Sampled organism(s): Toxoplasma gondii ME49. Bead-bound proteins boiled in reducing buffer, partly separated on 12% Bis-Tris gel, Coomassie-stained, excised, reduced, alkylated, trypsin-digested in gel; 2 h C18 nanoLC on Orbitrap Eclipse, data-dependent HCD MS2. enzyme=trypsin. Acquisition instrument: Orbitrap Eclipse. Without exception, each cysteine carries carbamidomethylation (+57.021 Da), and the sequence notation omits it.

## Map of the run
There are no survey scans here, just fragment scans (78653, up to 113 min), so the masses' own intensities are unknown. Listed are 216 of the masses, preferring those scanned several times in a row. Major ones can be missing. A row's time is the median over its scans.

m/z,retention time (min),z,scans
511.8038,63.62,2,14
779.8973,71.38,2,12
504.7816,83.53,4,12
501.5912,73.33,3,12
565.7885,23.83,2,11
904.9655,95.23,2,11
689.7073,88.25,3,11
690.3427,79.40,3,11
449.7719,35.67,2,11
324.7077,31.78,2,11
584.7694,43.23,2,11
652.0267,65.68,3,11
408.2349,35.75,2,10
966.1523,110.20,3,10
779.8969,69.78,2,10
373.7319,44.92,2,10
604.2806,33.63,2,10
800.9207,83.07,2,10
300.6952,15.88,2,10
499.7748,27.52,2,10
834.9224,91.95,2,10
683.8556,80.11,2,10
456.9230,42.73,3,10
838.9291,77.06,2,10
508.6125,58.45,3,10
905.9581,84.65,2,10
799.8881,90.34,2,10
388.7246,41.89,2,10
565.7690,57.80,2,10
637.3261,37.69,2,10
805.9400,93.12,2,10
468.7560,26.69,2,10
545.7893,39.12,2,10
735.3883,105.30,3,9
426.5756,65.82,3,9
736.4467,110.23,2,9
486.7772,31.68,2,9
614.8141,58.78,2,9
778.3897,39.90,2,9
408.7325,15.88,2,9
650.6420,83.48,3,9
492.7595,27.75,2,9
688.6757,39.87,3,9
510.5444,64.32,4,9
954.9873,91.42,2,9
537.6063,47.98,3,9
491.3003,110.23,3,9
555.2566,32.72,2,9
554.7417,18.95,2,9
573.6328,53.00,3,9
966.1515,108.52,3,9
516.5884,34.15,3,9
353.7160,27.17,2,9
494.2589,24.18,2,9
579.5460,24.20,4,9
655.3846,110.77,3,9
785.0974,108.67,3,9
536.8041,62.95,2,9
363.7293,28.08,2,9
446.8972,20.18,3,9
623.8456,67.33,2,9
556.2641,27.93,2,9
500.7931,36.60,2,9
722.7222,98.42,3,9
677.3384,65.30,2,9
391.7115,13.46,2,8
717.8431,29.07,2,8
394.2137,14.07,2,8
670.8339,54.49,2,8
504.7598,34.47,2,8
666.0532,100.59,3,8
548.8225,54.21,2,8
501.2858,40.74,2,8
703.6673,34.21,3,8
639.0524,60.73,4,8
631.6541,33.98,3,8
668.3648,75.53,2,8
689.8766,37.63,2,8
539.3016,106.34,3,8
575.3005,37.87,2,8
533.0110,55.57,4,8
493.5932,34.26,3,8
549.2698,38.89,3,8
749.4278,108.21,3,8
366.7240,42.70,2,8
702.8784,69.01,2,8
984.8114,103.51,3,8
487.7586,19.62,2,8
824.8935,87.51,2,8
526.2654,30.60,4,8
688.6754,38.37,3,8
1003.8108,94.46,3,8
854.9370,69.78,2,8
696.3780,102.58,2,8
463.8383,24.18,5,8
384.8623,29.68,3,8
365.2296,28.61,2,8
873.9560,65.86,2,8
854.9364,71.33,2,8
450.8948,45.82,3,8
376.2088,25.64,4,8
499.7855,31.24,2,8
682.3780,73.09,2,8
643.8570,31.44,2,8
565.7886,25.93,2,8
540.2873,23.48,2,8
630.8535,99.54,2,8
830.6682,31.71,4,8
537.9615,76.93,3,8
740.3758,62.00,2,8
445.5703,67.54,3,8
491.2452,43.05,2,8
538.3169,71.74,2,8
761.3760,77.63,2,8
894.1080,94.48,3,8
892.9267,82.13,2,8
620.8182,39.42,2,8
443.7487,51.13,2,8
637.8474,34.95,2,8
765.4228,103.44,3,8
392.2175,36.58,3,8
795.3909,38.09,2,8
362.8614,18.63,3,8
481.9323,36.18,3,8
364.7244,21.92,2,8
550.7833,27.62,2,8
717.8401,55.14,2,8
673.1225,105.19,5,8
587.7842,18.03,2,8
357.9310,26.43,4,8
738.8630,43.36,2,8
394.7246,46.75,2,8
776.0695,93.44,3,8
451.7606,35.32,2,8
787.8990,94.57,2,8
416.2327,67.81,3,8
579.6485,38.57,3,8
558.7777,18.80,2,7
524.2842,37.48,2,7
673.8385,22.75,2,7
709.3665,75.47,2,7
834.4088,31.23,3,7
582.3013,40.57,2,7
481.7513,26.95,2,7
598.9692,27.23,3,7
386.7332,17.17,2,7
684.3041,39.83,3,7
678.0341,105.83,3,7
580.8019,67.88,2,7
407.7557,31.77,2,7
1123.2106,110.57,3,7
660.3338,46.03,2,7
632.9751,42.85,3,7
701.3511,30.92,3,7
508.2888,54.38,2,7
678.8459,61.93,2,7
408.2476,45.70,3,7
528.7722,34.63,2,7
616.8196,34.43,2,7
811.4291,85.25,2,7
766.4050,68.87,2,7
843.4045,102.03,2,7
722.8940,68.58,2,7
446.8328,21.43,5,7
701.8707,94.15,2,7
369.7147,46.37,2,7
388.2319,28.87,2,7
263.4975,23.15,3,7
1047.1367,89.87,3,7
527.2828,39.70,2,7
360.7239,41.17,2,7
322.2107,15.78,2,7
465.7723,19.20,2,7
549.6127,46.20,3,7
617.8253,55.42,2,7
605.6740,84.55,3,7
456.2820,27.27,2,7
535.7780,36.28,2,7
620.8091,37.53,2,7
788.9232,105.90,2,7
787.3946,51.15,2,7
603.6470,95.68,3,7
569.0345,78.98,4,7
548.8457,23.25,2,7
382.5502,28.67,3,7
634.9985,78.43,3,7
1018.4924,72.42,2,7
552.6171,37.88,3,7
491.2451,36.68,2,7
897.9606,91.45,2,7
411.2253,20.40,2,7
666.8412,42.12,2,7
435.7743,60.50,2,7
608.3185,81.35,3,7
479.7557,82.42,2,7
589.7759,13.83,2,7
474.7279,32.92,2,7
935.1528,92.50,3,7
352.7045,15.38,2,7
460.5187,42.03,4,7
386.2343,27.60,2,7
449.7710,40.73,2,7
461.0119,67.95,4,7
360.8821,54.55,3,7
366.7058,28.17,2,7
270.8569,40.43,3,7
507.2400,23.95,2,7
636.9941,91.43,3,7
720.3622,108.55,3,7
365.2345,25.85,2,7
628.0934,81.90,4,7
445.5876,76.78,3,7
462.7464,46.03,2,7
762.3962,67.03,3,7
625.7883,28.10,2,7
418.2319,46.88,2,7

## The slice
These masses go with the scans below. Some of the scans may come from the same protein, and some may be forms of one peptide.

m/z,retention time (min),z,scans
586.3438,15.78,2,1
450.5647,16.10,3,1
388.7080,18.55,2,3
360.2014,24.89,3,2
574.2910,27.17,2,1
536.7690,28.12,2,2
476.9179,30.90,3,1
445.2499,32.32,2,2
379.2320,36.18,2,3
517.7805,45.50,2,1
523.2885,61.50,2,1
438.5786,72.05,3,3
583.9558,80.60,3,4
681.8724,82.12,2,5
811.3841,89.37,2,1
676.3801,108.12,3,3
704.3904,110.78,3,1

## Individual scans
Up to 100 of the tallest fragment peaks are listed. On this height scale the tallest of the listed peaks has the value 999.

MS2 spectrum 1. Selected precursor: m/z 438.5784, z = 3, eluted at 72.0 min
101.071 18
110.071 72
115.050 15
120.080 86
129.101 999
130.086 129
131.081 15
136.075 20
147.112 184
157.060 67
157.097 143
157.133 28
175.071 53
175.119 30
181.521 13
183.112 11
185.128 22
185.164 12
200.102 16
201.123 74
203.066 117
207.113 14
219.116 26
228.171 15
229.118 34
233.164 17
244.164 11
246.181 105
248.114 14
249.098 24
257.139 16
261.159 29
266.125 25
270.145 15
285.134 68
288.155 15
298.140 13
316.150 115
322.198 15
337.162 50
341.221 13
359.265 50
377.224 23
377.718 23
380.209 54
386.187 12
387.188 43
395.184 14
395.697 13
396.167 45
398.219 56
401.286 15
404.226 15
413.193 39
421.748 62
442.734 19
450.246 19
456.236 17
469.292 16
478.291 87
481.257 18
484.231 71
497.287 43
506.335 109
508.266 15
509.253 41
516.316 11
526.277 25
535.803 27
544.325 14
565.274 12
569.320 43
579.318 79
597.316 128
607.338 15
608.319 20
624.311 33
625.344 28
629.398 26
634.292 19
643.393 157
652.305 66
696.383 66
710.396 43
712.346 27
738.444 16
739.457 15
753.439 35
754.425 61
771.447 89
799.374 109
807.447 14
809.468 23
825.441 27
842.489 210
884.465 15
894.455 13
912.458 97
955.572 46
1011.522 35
Best hit: GVSDLAQHFLVK (99%)
Source protein: T-complex protein 1 subunit gamma (TGME49_205440, S8GDS3)
Annotation: 101.07 imm(Q), 110.07 imm(H), 120.08 imm(F), 129.10 a2, 130.09 y1-17, 147.11 y1, 157.10 b2, 157.13 internal-LA-28, 175.07 internal-SD-28, 185.13 internal-LA, 200.10 internal-AQ, 201.12 internal-DL-28, 203.07 internal-SD, 228.17 y2-18, 229.12 internal-DL, 233.16 internal-FL-28, 246.18 y2, 257.14 internal-HF-28, 261.16 internal-FL, 266.13 internal-QH, 285.13 internal-HF, 298.14 internal-SDL-18, 316.15 internal-SDL, 322.20 y5^2, 337.16 internal-AQH, 359.27 y3, 377.72 y6-17^2, 387.19 internal-SDLA, 395.70 b8-18^2, 398.22 internal-HFL, 413.19 internal-QHF, 421.75 y7^2, 450.25 internal-LAQH, 478.29 y8^2, 484.23 internal-AQHF, 497.29 internal-HFLV, 506.34 y4, 526.28 internal-QHFL, 535.80 y9^2, 579.32 y10^2, 643.39 y5, 754.43 y6-17, 771.45 y6, 842.49 y7, 955.57 y8

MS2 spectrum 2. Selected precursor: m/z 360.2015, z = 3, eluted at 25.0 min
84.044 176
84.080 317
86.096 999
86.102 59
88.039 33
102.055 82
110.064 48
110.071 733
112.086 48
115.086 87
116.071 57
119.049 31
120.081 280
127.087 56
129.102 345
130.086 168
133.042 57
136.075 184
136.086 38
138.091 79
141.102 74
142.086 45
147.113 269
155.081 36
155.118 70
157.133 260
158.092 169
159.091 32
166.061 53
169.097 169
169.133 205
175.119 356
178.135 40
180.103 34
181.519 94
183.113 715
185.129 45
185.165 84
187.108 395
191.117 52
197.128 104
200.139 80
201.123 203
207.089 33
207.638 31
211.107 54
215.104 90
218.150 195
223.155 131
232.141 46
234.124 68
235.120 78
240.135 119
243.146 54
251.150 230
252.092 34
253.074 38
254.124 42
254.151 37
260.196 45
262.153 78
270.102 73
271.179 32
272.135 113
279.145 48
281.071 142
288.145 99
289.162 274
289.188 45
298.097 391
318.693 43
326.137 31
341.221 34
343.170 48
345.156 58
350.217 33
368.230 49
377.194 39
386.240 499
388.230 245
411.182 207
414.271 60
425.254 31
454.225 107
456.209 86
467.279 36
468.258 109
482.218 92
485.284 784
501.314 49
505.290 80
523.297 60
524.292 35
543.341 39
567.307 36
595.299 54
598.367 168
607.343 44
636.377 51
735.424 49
Best hit: EVDVLHPAAK (99%)
Source protein: T-complex protein 1 subunit gamma (TGME49_205440, S8GDS3)
Annotation: 84.04 imm(E-18), 84.08 imm(K-17), 86.10 imm(L/I), 88.04 imm(D), 102.06 a1, 110.07 imm(H), 129.10 y1-18, 130.09 y1-17, 147.11 y1, 200.14 y2-18, 201.12 a2, 211.11 b2-18, 218.15 y2, 240.14 internal-PAA, 262.15 y5^2, 271.18 y3-18, 289.19 y3, 318.69 y6^2, 326.14 b3-18, 350.22 internal-VLH, 368.23 y7^2, 377.19 internal-HPAA, 386.24 y4, 523.30 y5, 636.38 y6

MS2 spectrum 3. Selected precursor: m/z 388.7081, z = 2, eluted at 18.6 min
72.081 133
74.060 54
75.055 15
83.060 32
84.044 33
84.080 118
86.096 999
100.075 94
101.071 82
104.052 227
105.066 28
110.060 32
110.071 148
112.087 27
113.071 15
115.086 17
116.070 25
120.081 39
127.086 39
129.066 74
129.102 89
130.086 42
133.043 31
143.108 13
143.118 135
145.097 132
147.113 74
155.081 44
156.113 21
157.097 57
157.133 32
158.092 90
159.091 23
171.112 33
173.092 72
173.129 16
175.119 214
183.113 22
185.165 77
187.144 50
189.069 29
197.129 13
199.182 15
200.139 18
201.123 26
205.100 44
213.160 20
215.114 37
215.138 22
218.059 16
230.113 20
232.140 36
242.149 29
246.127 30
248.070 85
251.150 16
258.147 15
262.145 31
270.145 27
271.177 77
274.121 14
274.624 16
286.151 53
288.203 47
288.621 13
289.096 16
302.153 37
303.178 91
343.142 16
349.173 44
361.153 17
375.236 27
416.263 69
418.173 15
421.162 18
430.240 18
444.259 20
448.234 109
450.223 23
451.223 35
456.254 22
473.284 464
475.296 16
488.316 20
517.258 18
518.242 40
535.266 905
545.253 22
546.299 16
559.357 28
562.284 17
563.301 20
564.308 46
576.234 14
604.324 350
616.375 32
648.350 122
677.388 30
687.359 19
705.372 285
Best hit: AGISCIR (99%)
Source protein: T-complex protein 1 subunit gamma (TGME49_205440, S8GDS3)
Annotation: 86.10 imm(L/I), 101.07 a2, 112.09 imm(R-17), 129.07 b2, 133.04 imm(C(cam)), 143.12 internal-GI-28, 158.09 y1-17, 171.11 internal-GI, 173.13 internal-IS-28, 175.12 y1, 183.11 internal-IS-18, 201.12 internal-IS, 242.15 b3, 246.13 internal-CI-28, 248.07 internal-SC, 258.15 internal-GIS, 271.18 y2-17, 274.12 internal-CI, 288.20 y2, 343.14 internal-ISC-18, 361.15 internal-ISC, 418.17 internal-GISC, 448.23 y3, 517.26 y4-18, 518.24 y4-17, 535.27 y4, 648.35 y5, 687.36 y6-18, 705.37 y6

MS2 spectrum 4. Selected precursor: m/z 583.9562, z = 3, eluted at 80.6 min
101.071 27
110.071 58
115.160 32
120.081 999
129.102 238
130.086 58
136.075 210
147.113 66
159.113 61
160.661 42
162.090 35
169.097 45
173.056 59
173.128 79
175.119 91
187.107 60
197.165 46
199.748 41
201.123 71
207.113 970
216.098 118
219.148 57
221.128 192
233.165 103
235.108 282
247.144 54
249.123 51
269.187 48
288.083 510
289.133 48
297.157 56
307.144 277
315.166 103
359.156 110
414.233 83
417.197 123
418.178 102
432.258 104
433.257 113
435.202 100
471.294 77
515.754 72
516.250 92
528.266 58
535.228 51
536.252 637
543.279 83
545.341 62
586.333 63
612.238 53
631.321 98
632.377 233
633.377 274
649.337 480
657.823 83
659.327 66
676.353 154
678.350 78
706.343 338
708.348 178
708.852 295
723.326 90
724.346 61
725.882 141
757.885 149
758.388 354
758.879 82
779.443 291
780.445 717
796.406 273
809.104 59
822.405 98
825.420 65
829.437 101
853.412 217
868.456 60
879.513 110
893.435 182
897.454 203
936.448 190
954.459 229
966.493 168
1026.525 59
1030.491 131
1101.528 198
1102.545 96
Best hit: KIGDEYFTFLTQCK (99%)
Source protein: T-complex protein 1 subunit gamma (TGME49_205440, S8GDS3)
Annotation: 101.07 imm(Q), 120.08 imm(F), 129.10 y1-18, 130.09 y1-17, 136.08 imm(Y), 147.11 y1, 289.13 y2-18, 307.14 y2, 414.23 b4, 418.18 y3-17, 435.20 y3, 536.25 y4, 543.28 b5, 631.32 y5-18, 649.34 y5, 678.35 a6, 706.34 b6, 796.41 y6, 825.42 a7, 853.41 b7, 897.45 y7, 936.45 b8-18, 954.46 b8, 1101.53 b9

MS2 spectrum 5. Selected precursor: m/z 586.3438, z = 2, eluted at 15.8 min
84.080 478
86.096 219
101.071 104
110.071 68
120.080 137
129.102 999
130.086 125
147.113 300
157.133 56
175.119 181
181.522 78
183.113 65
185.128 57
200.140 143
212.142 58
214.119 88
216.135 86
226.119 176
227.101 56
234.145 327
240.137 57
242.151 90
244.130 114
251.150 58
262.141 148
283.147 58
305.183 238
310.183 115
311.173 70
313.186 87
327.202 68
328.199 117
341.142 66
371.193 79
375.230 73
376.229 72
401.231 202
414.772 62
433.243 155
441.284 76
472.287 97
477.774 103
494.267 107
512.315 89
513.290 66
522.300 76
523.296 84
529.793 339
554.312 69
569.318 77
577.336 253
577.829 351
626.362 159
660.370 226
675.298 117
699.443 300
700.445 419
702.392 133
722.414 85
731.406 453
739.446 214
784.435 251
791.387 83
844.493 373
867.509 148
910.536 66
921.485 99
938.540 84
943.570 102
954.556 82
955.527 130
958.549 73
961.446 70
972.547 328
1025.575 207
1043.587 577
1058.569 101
Best hit: KAQLANIQASK (99%)
Source protein: T-complex protein 1 subunit gamma (TGME49_205440, S8GDS3)
Annotation: 84.08 imm(K-17), 86.10 imm(L/I), 101.07 imm(Q), 129.10 y1-18, 130.09 y1-17, 147.11 y1, 157.13 internal-LA-28, 183.11 b2-17, 185.13 internal-LA, 200.14 b2, 216.14 y2-18, 234.15 y2, 242.15 internal-QL, 305.18 y3, 311.17 b3-17, 313.19 internal-AQL, 328.20 b3, 433.24 y4, 441.28 b4, 477.77 y9-18^2, 512.32 b5, 513.29 b10^2, 522.30 y10^2, 577.34 parent-18^2, 577.83 parent-17^2, 626.36 b6, 660.37 y6, 722.41 b7-17, 731.41 y7, 739.45 b7, 844.49 y8, 867.51 b8, 938.54 b9, 955.53 y9-17, 972.55 y9, 1025.58 b10, 1043.59 y10

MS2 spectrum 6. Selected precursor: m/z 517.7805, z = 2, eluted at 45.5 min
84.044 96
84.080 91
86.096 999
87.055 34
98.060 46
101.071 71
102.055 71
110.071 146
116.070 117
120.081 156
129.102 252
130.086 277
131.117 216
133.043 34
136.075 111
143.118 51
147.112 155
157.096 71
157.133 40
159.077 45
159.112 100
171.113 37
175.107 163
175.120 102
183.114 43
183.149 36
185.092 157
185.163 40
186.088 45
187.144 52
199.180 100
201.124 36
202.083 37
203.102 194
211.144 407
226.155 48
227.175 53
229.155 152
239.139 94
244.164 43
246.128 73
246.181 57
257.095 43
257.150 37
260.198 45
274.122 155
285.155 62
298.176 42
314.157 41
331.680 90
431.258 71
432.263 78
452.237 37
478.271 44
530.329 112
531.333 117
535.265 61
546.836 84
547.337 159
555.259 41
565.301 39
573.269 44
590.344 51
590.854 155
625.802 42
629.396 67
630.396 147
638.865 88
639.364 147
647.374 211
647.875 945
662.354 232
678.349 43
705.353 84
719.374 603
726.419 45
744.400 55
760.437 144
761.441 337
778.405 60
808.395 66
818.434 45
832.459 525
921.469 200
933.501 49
Best hit: TTLGPSSMLK (99%)
Source protein: T-complex protein 1 subunit gamma (TGME49_205440, S8GDS3)
Annotation: 84.08 imm(K-17), 86.10 imm(L/I), 129.10 y1-18, 130.09 y1-17, 147.11 y1, 175.11 a2, 185.09 b2-18, 203.10 b2, 260.20 y2, 298.18 b3-18, 331.68 y6^2, 478.27 y4, 565.30 y5, 662.35 y6, 719.37 y7, 832.46 y8, 933.50 y9
Likely also present: LCMVVGQVK [z=2] - 246.18 y2, 274.12 b2, 431.26 y4, 530.33 y5, 629.40 y6, 760.44 y7

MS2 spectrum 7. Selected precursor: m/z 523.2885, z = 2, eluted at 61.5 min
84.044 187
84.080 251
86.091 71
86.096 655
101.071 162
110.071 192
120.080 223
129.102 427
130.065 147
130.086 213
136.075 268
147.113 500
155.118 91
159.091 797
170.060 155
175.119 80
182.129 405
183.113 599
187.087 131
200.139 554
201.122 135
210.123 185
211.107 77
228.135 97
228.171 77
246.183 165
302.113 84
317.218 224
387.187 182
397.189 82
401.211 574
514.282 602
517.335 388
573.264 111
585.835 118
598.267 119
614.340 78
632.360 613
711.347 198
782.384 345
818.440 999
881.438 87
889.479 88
Best hit: QVWDSLAVK (99%)
Source protein: T-complex protein 1 subunit gamma (TGME49_205440, S8GDS3)
Annotation: 84.04 imm(Q-17), 84.08 imm(K-17), 86.10 imm(L/I), 101.07 a1, 129.10 y1-18, 130.09 y1-17, 147.11 y1, 159.09 imm(W), 183.11 internal-SL-18, 200.14 a2, 201.12 internal-SL, 210.12 b2-18, 211.11 b2-17, 228.14 b2, 228.17 y2-18, 246.18 y2, 302.11 internal-WD, 317.22 y3, 387.19 internal-DSLA, 397.19 b3-17, 401.21 y7-17^2, 514.28 parent-18^2, 517.34 y5, 598.27 b5-18, 632.36 y6, 711.35 b6-18, 782.38 b7-18, 818.44 y7

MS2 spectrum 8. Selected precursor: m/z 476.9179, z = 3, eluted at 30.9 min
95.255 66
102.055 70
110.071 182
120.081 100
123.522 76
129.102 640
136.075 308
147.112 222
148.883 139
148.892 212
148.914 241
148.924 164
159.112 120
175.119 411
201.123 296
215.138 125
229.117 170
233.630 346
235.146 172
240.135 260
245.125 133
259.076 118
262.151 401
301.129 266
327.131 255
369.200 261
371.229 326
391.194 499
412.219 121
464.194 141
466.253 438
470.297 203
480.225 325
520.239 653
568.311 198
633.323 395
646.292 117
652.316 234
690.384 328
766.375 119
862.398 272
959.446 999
Best hit: VEKIPGGDLEESR (99%)
Source protein: T-complex protein 1 subunit gamma (TGME49_205440, S8GDS3)
Annotation: 102.06 imm(E), 175.12 y1, 201.12 a2, 229.12 b2, 245.13 y2-17, 262.15 y2, 327.13 internal-PGGD, 371.23 internal-EKI, 391.19 y3, 470.30 b4, 480.23 y9^2, 520.24 y4, 633.32 y5, 862.40 y8, 959.45 y9
Likely also present: YHYTVIDAPGHR [z=3] - 301.13 b2, 369.20 y3, 464.19 b3, 466.25 y4, 652.32 y6

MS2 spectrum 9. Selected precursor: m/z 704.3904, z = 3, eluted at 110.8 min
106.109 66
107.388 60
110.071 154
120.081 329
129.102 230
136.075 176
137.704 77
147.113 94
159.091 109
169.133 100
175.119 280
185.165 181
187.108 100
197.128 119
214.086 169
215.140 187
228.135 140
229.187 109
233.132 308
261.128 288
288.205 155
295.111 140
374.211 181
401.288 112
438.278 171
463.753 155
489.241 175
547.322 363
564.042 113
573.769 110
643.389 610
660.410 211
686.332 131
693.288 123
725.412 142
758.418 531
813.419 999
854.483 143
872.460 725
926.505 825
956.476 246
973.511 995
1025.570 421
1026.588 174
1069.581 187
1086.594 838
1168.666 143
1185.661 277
Best hit: M[Oxidation]LLDPLGGIVLTNDGNAILR (99%)
Source protein: T-complex protein 1 subunit gamma (TGME49_205440, S8GDS3)
Annotation: 175.12 y1, 197.13 b2-64, 215.14 internal-LT, 228.14 internal-LGG, 233.13 a2, 261.13 b2, 288.21 y2, 374.21 b3, 401.29 y3, 489.24 b4, 643.39 y6, 758.42 y7, 813.42 b8, 872.46 y8, 926.51 b9, 956.48 y9-17, 973.51 y9, 1025.57 b10, 1086.59 y10, 1185.66 y11

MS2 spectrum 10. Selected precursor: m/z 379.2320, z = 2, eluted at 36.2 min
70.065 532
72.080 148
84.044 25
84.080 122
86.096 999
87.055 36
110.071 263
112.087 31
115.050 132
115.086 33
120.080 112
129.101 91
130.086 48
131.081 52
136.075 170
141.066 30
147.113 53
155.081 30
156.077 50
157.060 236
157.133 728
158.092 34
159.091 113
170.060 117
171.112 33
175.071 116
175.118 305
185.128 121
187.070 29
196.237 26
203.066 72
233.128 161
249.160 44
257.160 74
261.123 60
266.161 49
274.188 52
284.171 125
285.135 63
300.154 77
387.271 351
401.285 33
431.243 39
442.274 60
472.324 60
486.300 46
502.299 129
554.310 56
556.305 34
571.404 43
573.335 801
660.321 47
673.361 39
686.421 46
Best hit: AIADIVR (99%)
Source protein: T-complex protein 1 subunit gamma (TGME49_205440, S8GDS3)
Annotation: 72.08 imm(V), 86.10 imm(L/I), 112.09 imm(R-17), 157.13 a2, 158.09 y1-17, 175.12 y1, 185.13 b2, 187.07 internal-AD, 257.16 y2-17, 274.19 y2, 300.15 internal-IAD, 387.27 y3, 502.30 y4, 556.31 y5-17, 573.34 y5, 686.42 y6

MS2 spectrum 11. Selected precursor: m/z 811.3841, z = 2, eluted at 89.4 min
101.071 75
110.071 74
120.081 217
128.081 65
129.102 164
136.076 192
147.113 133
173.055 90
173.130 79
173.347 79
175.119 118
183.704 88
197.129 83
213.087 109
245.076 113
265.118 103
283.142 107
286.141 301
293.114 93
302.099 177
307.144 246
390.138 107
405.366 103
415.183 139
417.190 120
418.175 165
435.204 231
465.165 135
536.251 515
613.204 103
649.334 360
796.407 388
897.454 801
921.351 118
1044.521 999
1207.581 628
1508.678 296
Relative to scan 4, this peptide measures about 128.09 Da lighter. The peaks in common include scan 4's y1, y2, y3, y4, y5, y6 and y7. Moved by the same mass: scan 4's b4 to 286.14 (b3 here), b5 to 415.18 (b4 here).
Best hit: IGDEYFTFLTQCK (99%)
Source protein: T-complex protein 1 subunit gamma (TGME49_205440, S8GDS3)
Annotation: 101.07 imm(Q), 120.08 imm(F), 129.10 y1-18, 136.08 imm(Y), 147.11 y1, 173.06 internal-GD, 245.08 internal-DE, 265.12 internal-EY-28, 286.14 b3, 293.11 internal-EY, 302.10 internal-GDE, 307.14 y2, 415.18 b4, 417.19 y3-18, 418.18 y3-17, 435.20 y3, 465.17 internal-GDEY, 536.25 y4, 649.33 y5, 796.41 y6, 897.45 y7, 1044.52 y8, 1207.58 y9, 1508.68 y12

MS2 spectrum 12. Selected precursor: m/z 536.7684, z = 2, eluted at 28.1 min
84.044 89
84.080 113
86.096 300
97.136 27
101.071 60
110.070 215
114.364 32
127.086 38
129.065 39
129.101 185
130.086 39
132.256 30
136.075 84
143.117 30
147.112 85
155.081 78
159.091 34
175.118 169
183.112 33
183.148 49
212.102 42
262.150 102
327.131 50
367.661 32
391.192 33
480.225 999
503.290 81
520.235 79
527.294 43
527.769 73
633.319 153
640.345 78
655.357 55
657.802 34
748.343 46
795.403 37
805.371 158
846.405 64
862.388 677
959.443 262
Relative to scan 8, the neutral mass is about 356.21 Da lighter. Shared peaks include scan 8's y1, y2, y3, y4, y5, y8, y9 and y9^2.
Best hit: IPGGDLEESR (99%)
Source protein: T-complex protein 1 subunit gamma (TGME49_205440, S8GDS3)
Annotation: 84.04 imm(E-18), 86.10 imm(L/I), 127.09 internal-PG-28, 155.08 internal-PG, 175.12 y1, 183.15 a2, 212.10 internal-PGG, 262.15 y2, 327.13 internal-PGGD, 391.19 y3, 480.23 y9^2, 520.24 y4, 633.32 y5, 748.34 y6, 805.37 y7, 862.39 y8, 959.44 y9

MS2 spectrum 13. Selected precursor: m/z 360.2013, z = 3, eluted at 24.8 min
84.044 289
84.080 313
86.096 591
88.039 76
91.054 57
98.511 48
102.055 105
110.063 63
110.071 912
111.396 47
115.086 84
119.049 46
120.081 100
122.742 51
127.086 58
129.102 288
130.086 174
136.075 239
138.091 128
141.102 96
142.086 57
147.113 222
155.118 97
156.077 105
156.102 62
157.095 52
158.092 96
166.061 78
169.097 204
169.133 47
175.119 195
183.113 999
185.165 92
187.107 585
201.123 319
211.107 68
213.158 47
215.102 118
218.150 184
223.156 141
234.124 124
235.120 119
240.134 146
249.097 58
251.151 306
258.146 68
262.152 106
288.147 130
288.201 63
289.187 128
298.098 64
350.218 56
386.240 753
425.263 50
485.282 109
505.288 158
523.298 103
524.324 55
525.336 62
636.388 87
Same precursor as scan 2 and at about the same time. The peaks in common include scan 2's y1, y2, y3, y4, y5, y5^2 and y6.
Best hit: EVDVLHPAAK (99%)
Source protein: T-complex protein 1 subunit gamma (TGME49_205440, S8GDS3)
Annotation: 84.04 imm(E-18), 84.08 imm(K-17), 86.10 imm(L/I), 88.04 imm(D), 102.06 a1, 110.07 imm(H), 129.10 y1-18, 130.09 y1-17, 147.11 y1, 201.12 a2, 211.11 b2-18, 218.15 y2, 240.13 internal-PAA, 262.15 y5^2, 289.19 y3, 350.22 internal-VLH, 386.24 y4, 523.30 y5, 636.39 y6

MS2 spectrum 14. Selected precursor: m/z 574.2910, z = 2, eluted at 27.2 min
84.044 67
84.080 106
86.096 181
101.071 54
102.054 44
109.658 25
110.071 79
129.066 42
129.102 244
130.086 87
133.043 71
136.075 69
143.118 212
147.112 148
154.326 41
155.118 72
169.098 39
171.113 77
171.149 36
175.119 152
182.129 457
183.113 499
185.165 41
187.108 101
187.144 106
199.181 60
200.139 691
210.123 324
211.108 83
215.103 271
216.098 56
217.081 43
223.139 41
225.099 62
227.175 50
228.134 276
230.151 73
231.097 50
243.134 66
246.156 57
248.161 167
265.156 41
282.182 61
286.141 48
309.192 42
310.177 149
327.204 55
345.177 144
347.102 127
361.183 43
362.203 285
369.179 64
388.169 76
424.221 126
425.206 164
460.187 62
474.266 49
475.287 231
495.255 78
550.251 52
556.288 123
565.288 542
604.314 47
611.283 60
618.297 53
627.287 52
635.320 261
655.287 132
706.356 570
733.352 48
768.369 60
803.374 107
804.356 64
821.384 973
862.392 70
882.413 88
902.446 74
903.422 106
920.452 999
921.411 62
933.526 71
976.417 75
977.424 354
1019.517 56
Best hit: QVVDACLNTK (99%)
Source protein: T-complex protein 1 subunit gamma (TGME49_205440, S8GDS3)
Annotation: 84.04 imm(Q-17), 84.08 imm(K-17), 86.10 imm(L/I), 101.07 a1, 129.10 y1-18, 130.09 y1-17, 133.04 imm(C(cam)), 147.11 y1, 187.11 internal-VD-28, 200.14 a2, 210.12 b2-18, 211.11 b2-17, 215.10 internal-VD, 216.10 internal-NT, 228.13 b2, 230.15 y2-18, 248.16 y2, 286.14 internal-VDA, 309.19 b3-18, 310.18 b3-17, 327.20 b3, 345.18 y3-17, 347.10 internal-DAC, 362.20 y3, 424.22 b4-18, 425.21 b4-17, 460.19 internal-DACL, 475.29 y4, 495.26 b5-18, 565.29 parent-18^2, 618.30 y5-17, 635.32 y5, 655.29 b6-18, 706.36 y6, 768.37 b7-18, 803.37 y7-18, 804.36 y7-17, 821.38 y7, 882.41 b8-18, 902.45 y8-18, 903.42 y8-17, 920.45 y8, 1019.52 y9

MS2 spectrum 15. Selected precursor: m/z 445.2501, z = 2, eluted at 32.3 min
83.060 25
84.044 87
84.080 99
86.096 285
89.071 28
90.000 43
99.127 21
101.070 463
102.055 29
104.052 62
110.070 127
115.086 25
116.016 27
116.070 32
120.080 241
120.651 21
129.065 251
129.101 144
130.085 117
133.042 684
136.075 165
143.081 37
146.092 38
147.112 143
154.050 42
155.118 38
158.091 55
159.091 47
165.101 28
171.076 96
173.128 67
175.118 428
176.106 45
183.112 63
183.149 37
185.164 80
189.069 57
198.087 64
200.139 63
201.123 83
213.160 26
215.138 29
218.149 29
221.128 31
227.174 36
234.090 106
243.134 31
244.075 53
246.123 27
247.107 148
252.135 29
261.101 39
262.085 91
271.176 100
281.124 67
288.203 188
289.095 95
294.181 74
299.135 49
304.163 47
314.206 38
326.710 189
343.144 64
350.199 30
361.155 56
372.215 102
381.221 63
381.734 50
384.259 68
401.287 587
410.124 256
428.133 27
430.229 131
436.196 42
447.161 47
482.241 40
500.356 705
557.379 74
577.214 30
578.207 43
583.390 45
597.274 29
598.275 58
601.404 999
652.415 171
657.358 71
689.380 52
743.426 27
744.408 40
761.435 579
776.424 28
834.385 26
Best hit: GACTVLLR (99%)
Source protein: T-complex protein 1 subunit gamma (TGME49_205440, S8GDS3)
Annotation: 86.10 imm(L/I), 101.07 a2, 129.07 b2, 133.04 imm(C(cam)), 158.09 y1-17, 173.13 internal-TV-28, 175.12 y1, 183.11 internal-TV-18, 185.16 internal-VL-28, 201.12 internal-TV, 213.16 internal-VL, 227.17 internal-LL, 234.09 internal-CT-28, 244.08 internal-CT-18, 261.10 a3, 262.09 internal-CT, 271.18 y2-17, 288.20 y2, 289.10 b3, 314.21 internal-TVL, 343.14 internal-CTV-18, 361.16 internal-CTV, 372.22 y6-18^2, 381.22 y6^2, 384.26 y3-17, 401.29 y3, 500.36 y4, 583.39 y5-18, 601.40 y5, 743.43 y6-18, 744.41 y6-17, 761.44 y6

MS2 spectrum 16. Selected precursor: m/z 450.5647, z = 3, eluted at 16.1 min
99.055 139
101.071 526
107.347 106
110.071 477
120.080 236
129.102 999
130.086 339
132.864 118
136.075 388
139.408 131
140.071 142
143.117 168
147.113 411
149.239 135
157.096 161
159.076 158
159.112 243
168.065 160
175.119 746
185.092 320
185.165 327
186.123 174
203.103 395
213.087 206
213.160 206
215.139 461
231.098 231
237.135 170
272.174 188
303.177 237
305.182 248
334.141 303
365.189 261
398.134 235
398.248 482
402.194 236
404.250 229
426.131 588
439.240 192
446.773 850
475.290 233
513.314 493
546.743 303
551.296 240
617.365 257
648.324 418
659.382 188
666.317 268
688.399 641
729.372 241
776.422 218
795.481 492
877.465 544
Best hit: TEEITKEDVGTK (99%)
Source protein: T-complex protein 1 subunit gamma (TGME49_205440, S8GDS3)
Annotation: 129.10 y1-18, 130.09 y1-17, 147.11 y1, 203.10 a2, 213.09 b2-18, 231.10 b2, 305.18 y3, 404.25 y4, 439.24 y8^2, 551.30 y10-18^2, 648.32 y6, 776.42 y7, 877.47 y8

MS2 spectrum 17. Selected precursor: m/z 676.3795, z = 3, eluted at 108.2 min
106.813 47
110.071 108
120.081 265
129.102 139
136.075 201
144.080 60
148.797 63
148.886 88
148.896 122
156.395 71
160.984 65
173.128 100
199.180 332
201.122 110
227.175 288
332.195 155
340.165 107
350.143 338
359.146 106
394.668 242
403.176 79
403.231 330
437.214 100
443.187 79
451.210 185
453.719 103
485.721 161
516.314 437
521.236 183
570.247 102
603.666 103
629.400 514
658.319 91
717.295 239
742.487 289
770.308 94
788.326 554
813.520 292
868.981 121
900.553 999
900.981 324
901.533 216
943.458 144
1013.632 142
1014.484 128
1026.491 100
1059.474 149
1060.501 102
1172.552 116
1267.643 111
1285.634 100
Best hit: LLPGGGATEM[Oxidation]AISALLLANAK (99%)
Source protein: T-complex protein 1 subunit gamma (TGME49_205440, S8GDS3)
Annotation: 129.10 y1-18, 199.18 a2, 201.12 y2-17, 227.18 b2, 332.20 y3, 403.23 y4, 516.31 y5, 629.40 y6, 742.49 y7, 813.52 y8, 868.98 y19-64^2, 900.55 y9, 900.98 y19^2, 943.46 b10, 1013.63 y10, 1014.48 b11, 1267.64 b14-18, 1285.63 b14

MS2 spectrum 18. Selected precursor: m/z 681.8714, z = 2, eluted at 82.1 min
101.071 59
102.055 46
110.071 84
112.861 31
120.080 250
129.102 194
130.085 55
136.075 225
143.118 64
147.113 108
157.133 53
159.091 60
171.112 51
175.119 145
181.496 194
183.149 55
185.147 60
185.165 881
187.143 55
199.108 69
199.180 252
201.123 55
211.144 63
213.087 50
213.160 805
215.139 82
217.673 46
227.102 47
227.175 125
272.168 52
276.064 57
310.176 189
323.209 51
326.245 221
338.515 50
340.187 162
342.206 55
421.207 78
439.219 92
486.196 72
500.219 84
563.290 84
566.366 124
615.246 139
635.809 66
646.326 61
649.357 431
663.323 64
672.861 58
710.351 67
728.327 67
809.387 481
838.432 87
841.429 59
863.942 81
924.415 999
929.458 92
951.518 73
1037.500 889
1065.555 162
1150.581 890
Best hit: VLLLDCPLEYK (99%)
Source protein: T-complex protein 1 subunit gamma (TGME49_205440, S8GDS3)
Annotation: 102.06 imm(E), 129.10 y1-18, 130.09 y1-17, 136.08 imm(Y), 147.11 y1, 183.15 internal-PL-28, 185.17 a2, 199.18 internal-LL-28, 211.14 internal-PL, 213.16 b2, 227.18 internal-LL, 276.06 internal-DC, 310.18 y2, 326.25 b3, 340.19 internal-PLE, 421.21 y3-18, 439.22 y3, 500.22 internal-CPLE, 649.36 y5, 672.86 parent-18^2, 809.39 y6, 924.42 y7, 1037.50 y8, 1150.58 y9

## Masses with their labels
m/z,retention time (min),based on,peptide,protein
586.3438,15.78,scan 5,KAQLANIQASK,T-complex protein 1 subunit gamma (S8GDS3)
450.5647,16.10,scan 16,TEEITKEDVGTK,T-complex protein 1 subunit gamma (S8GDS3)
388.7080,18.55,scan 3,AGISCIR,T-complex protein 1 subunit gamma (S8GDS3)
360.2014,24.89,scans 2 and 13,EVDVLHPAAK,T-complex protein 1 subunit gamma (S8GDS3)
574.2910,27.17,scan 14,QVVDACLNTK,T-complex protein 1 subunit gamma (S8GDS3)
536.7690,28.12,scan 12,IPGGDLEESR,T-complex protein 1 subunit gamma (S8GDS3)
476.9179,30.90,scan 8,VEKIPGGDLEESR,T-complex protein 1 subunit gamma (S8GDS3)
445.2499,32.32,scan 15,GACTVLLR,T-complex protein 1 subunit gamma (S8GDS3)
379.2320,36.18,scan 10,AIADIVR,T-complex protein 1 subunit gamma (S8GDS3)
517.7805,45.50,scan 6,TTLGPSSMLK,T-complex protein 1 subunit gamma (S8GDS3)
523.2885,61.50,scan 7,QVWDSLAVK,T-complex protein 1 subunit gamma (S8GDS3)
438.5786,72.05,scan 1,GVSDLAQHFLVK,T-complex protein 1 subunit gamma (S8GDS3)
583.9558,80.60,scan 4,KIGDEYFTFLTQCK,T-complex protein 1 subunit gamma (S8GDS3)
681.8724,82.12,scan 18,VLLLDCPLEYK,T-complex protein 1 subunit gamma (S8GDS3)
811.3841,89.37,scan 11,IGDEYFTFLTQCK,T-complex protein 1 subunit gamma (S8GDS3)
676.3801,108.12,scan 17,LLPGGGATEM[Oxidation]AISALLLANAK,T-complex protein 1 subunit gamma (S8GDS3)
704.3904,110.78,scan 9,M[Oxidation]LLDPLGGIVLTNDGNAILR,T-complex protein 1 subunit gamma (S8GDS3)

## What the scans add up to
- Scans 1, 2, 3, 4, 5, 6, 7, 8, 9, 10, 11, 12, 13, 14, 15, 16, 17 and 18: 17 peptides of T-complex protein 1 subunit gamma (TGME49_205440, S8GDS3). These scans cover residues 22-79, 156-165, 204-216, 241-251, 298-316, 338-349, 357-370, 373-380, 410-430 and 499-507 of its 556 residues.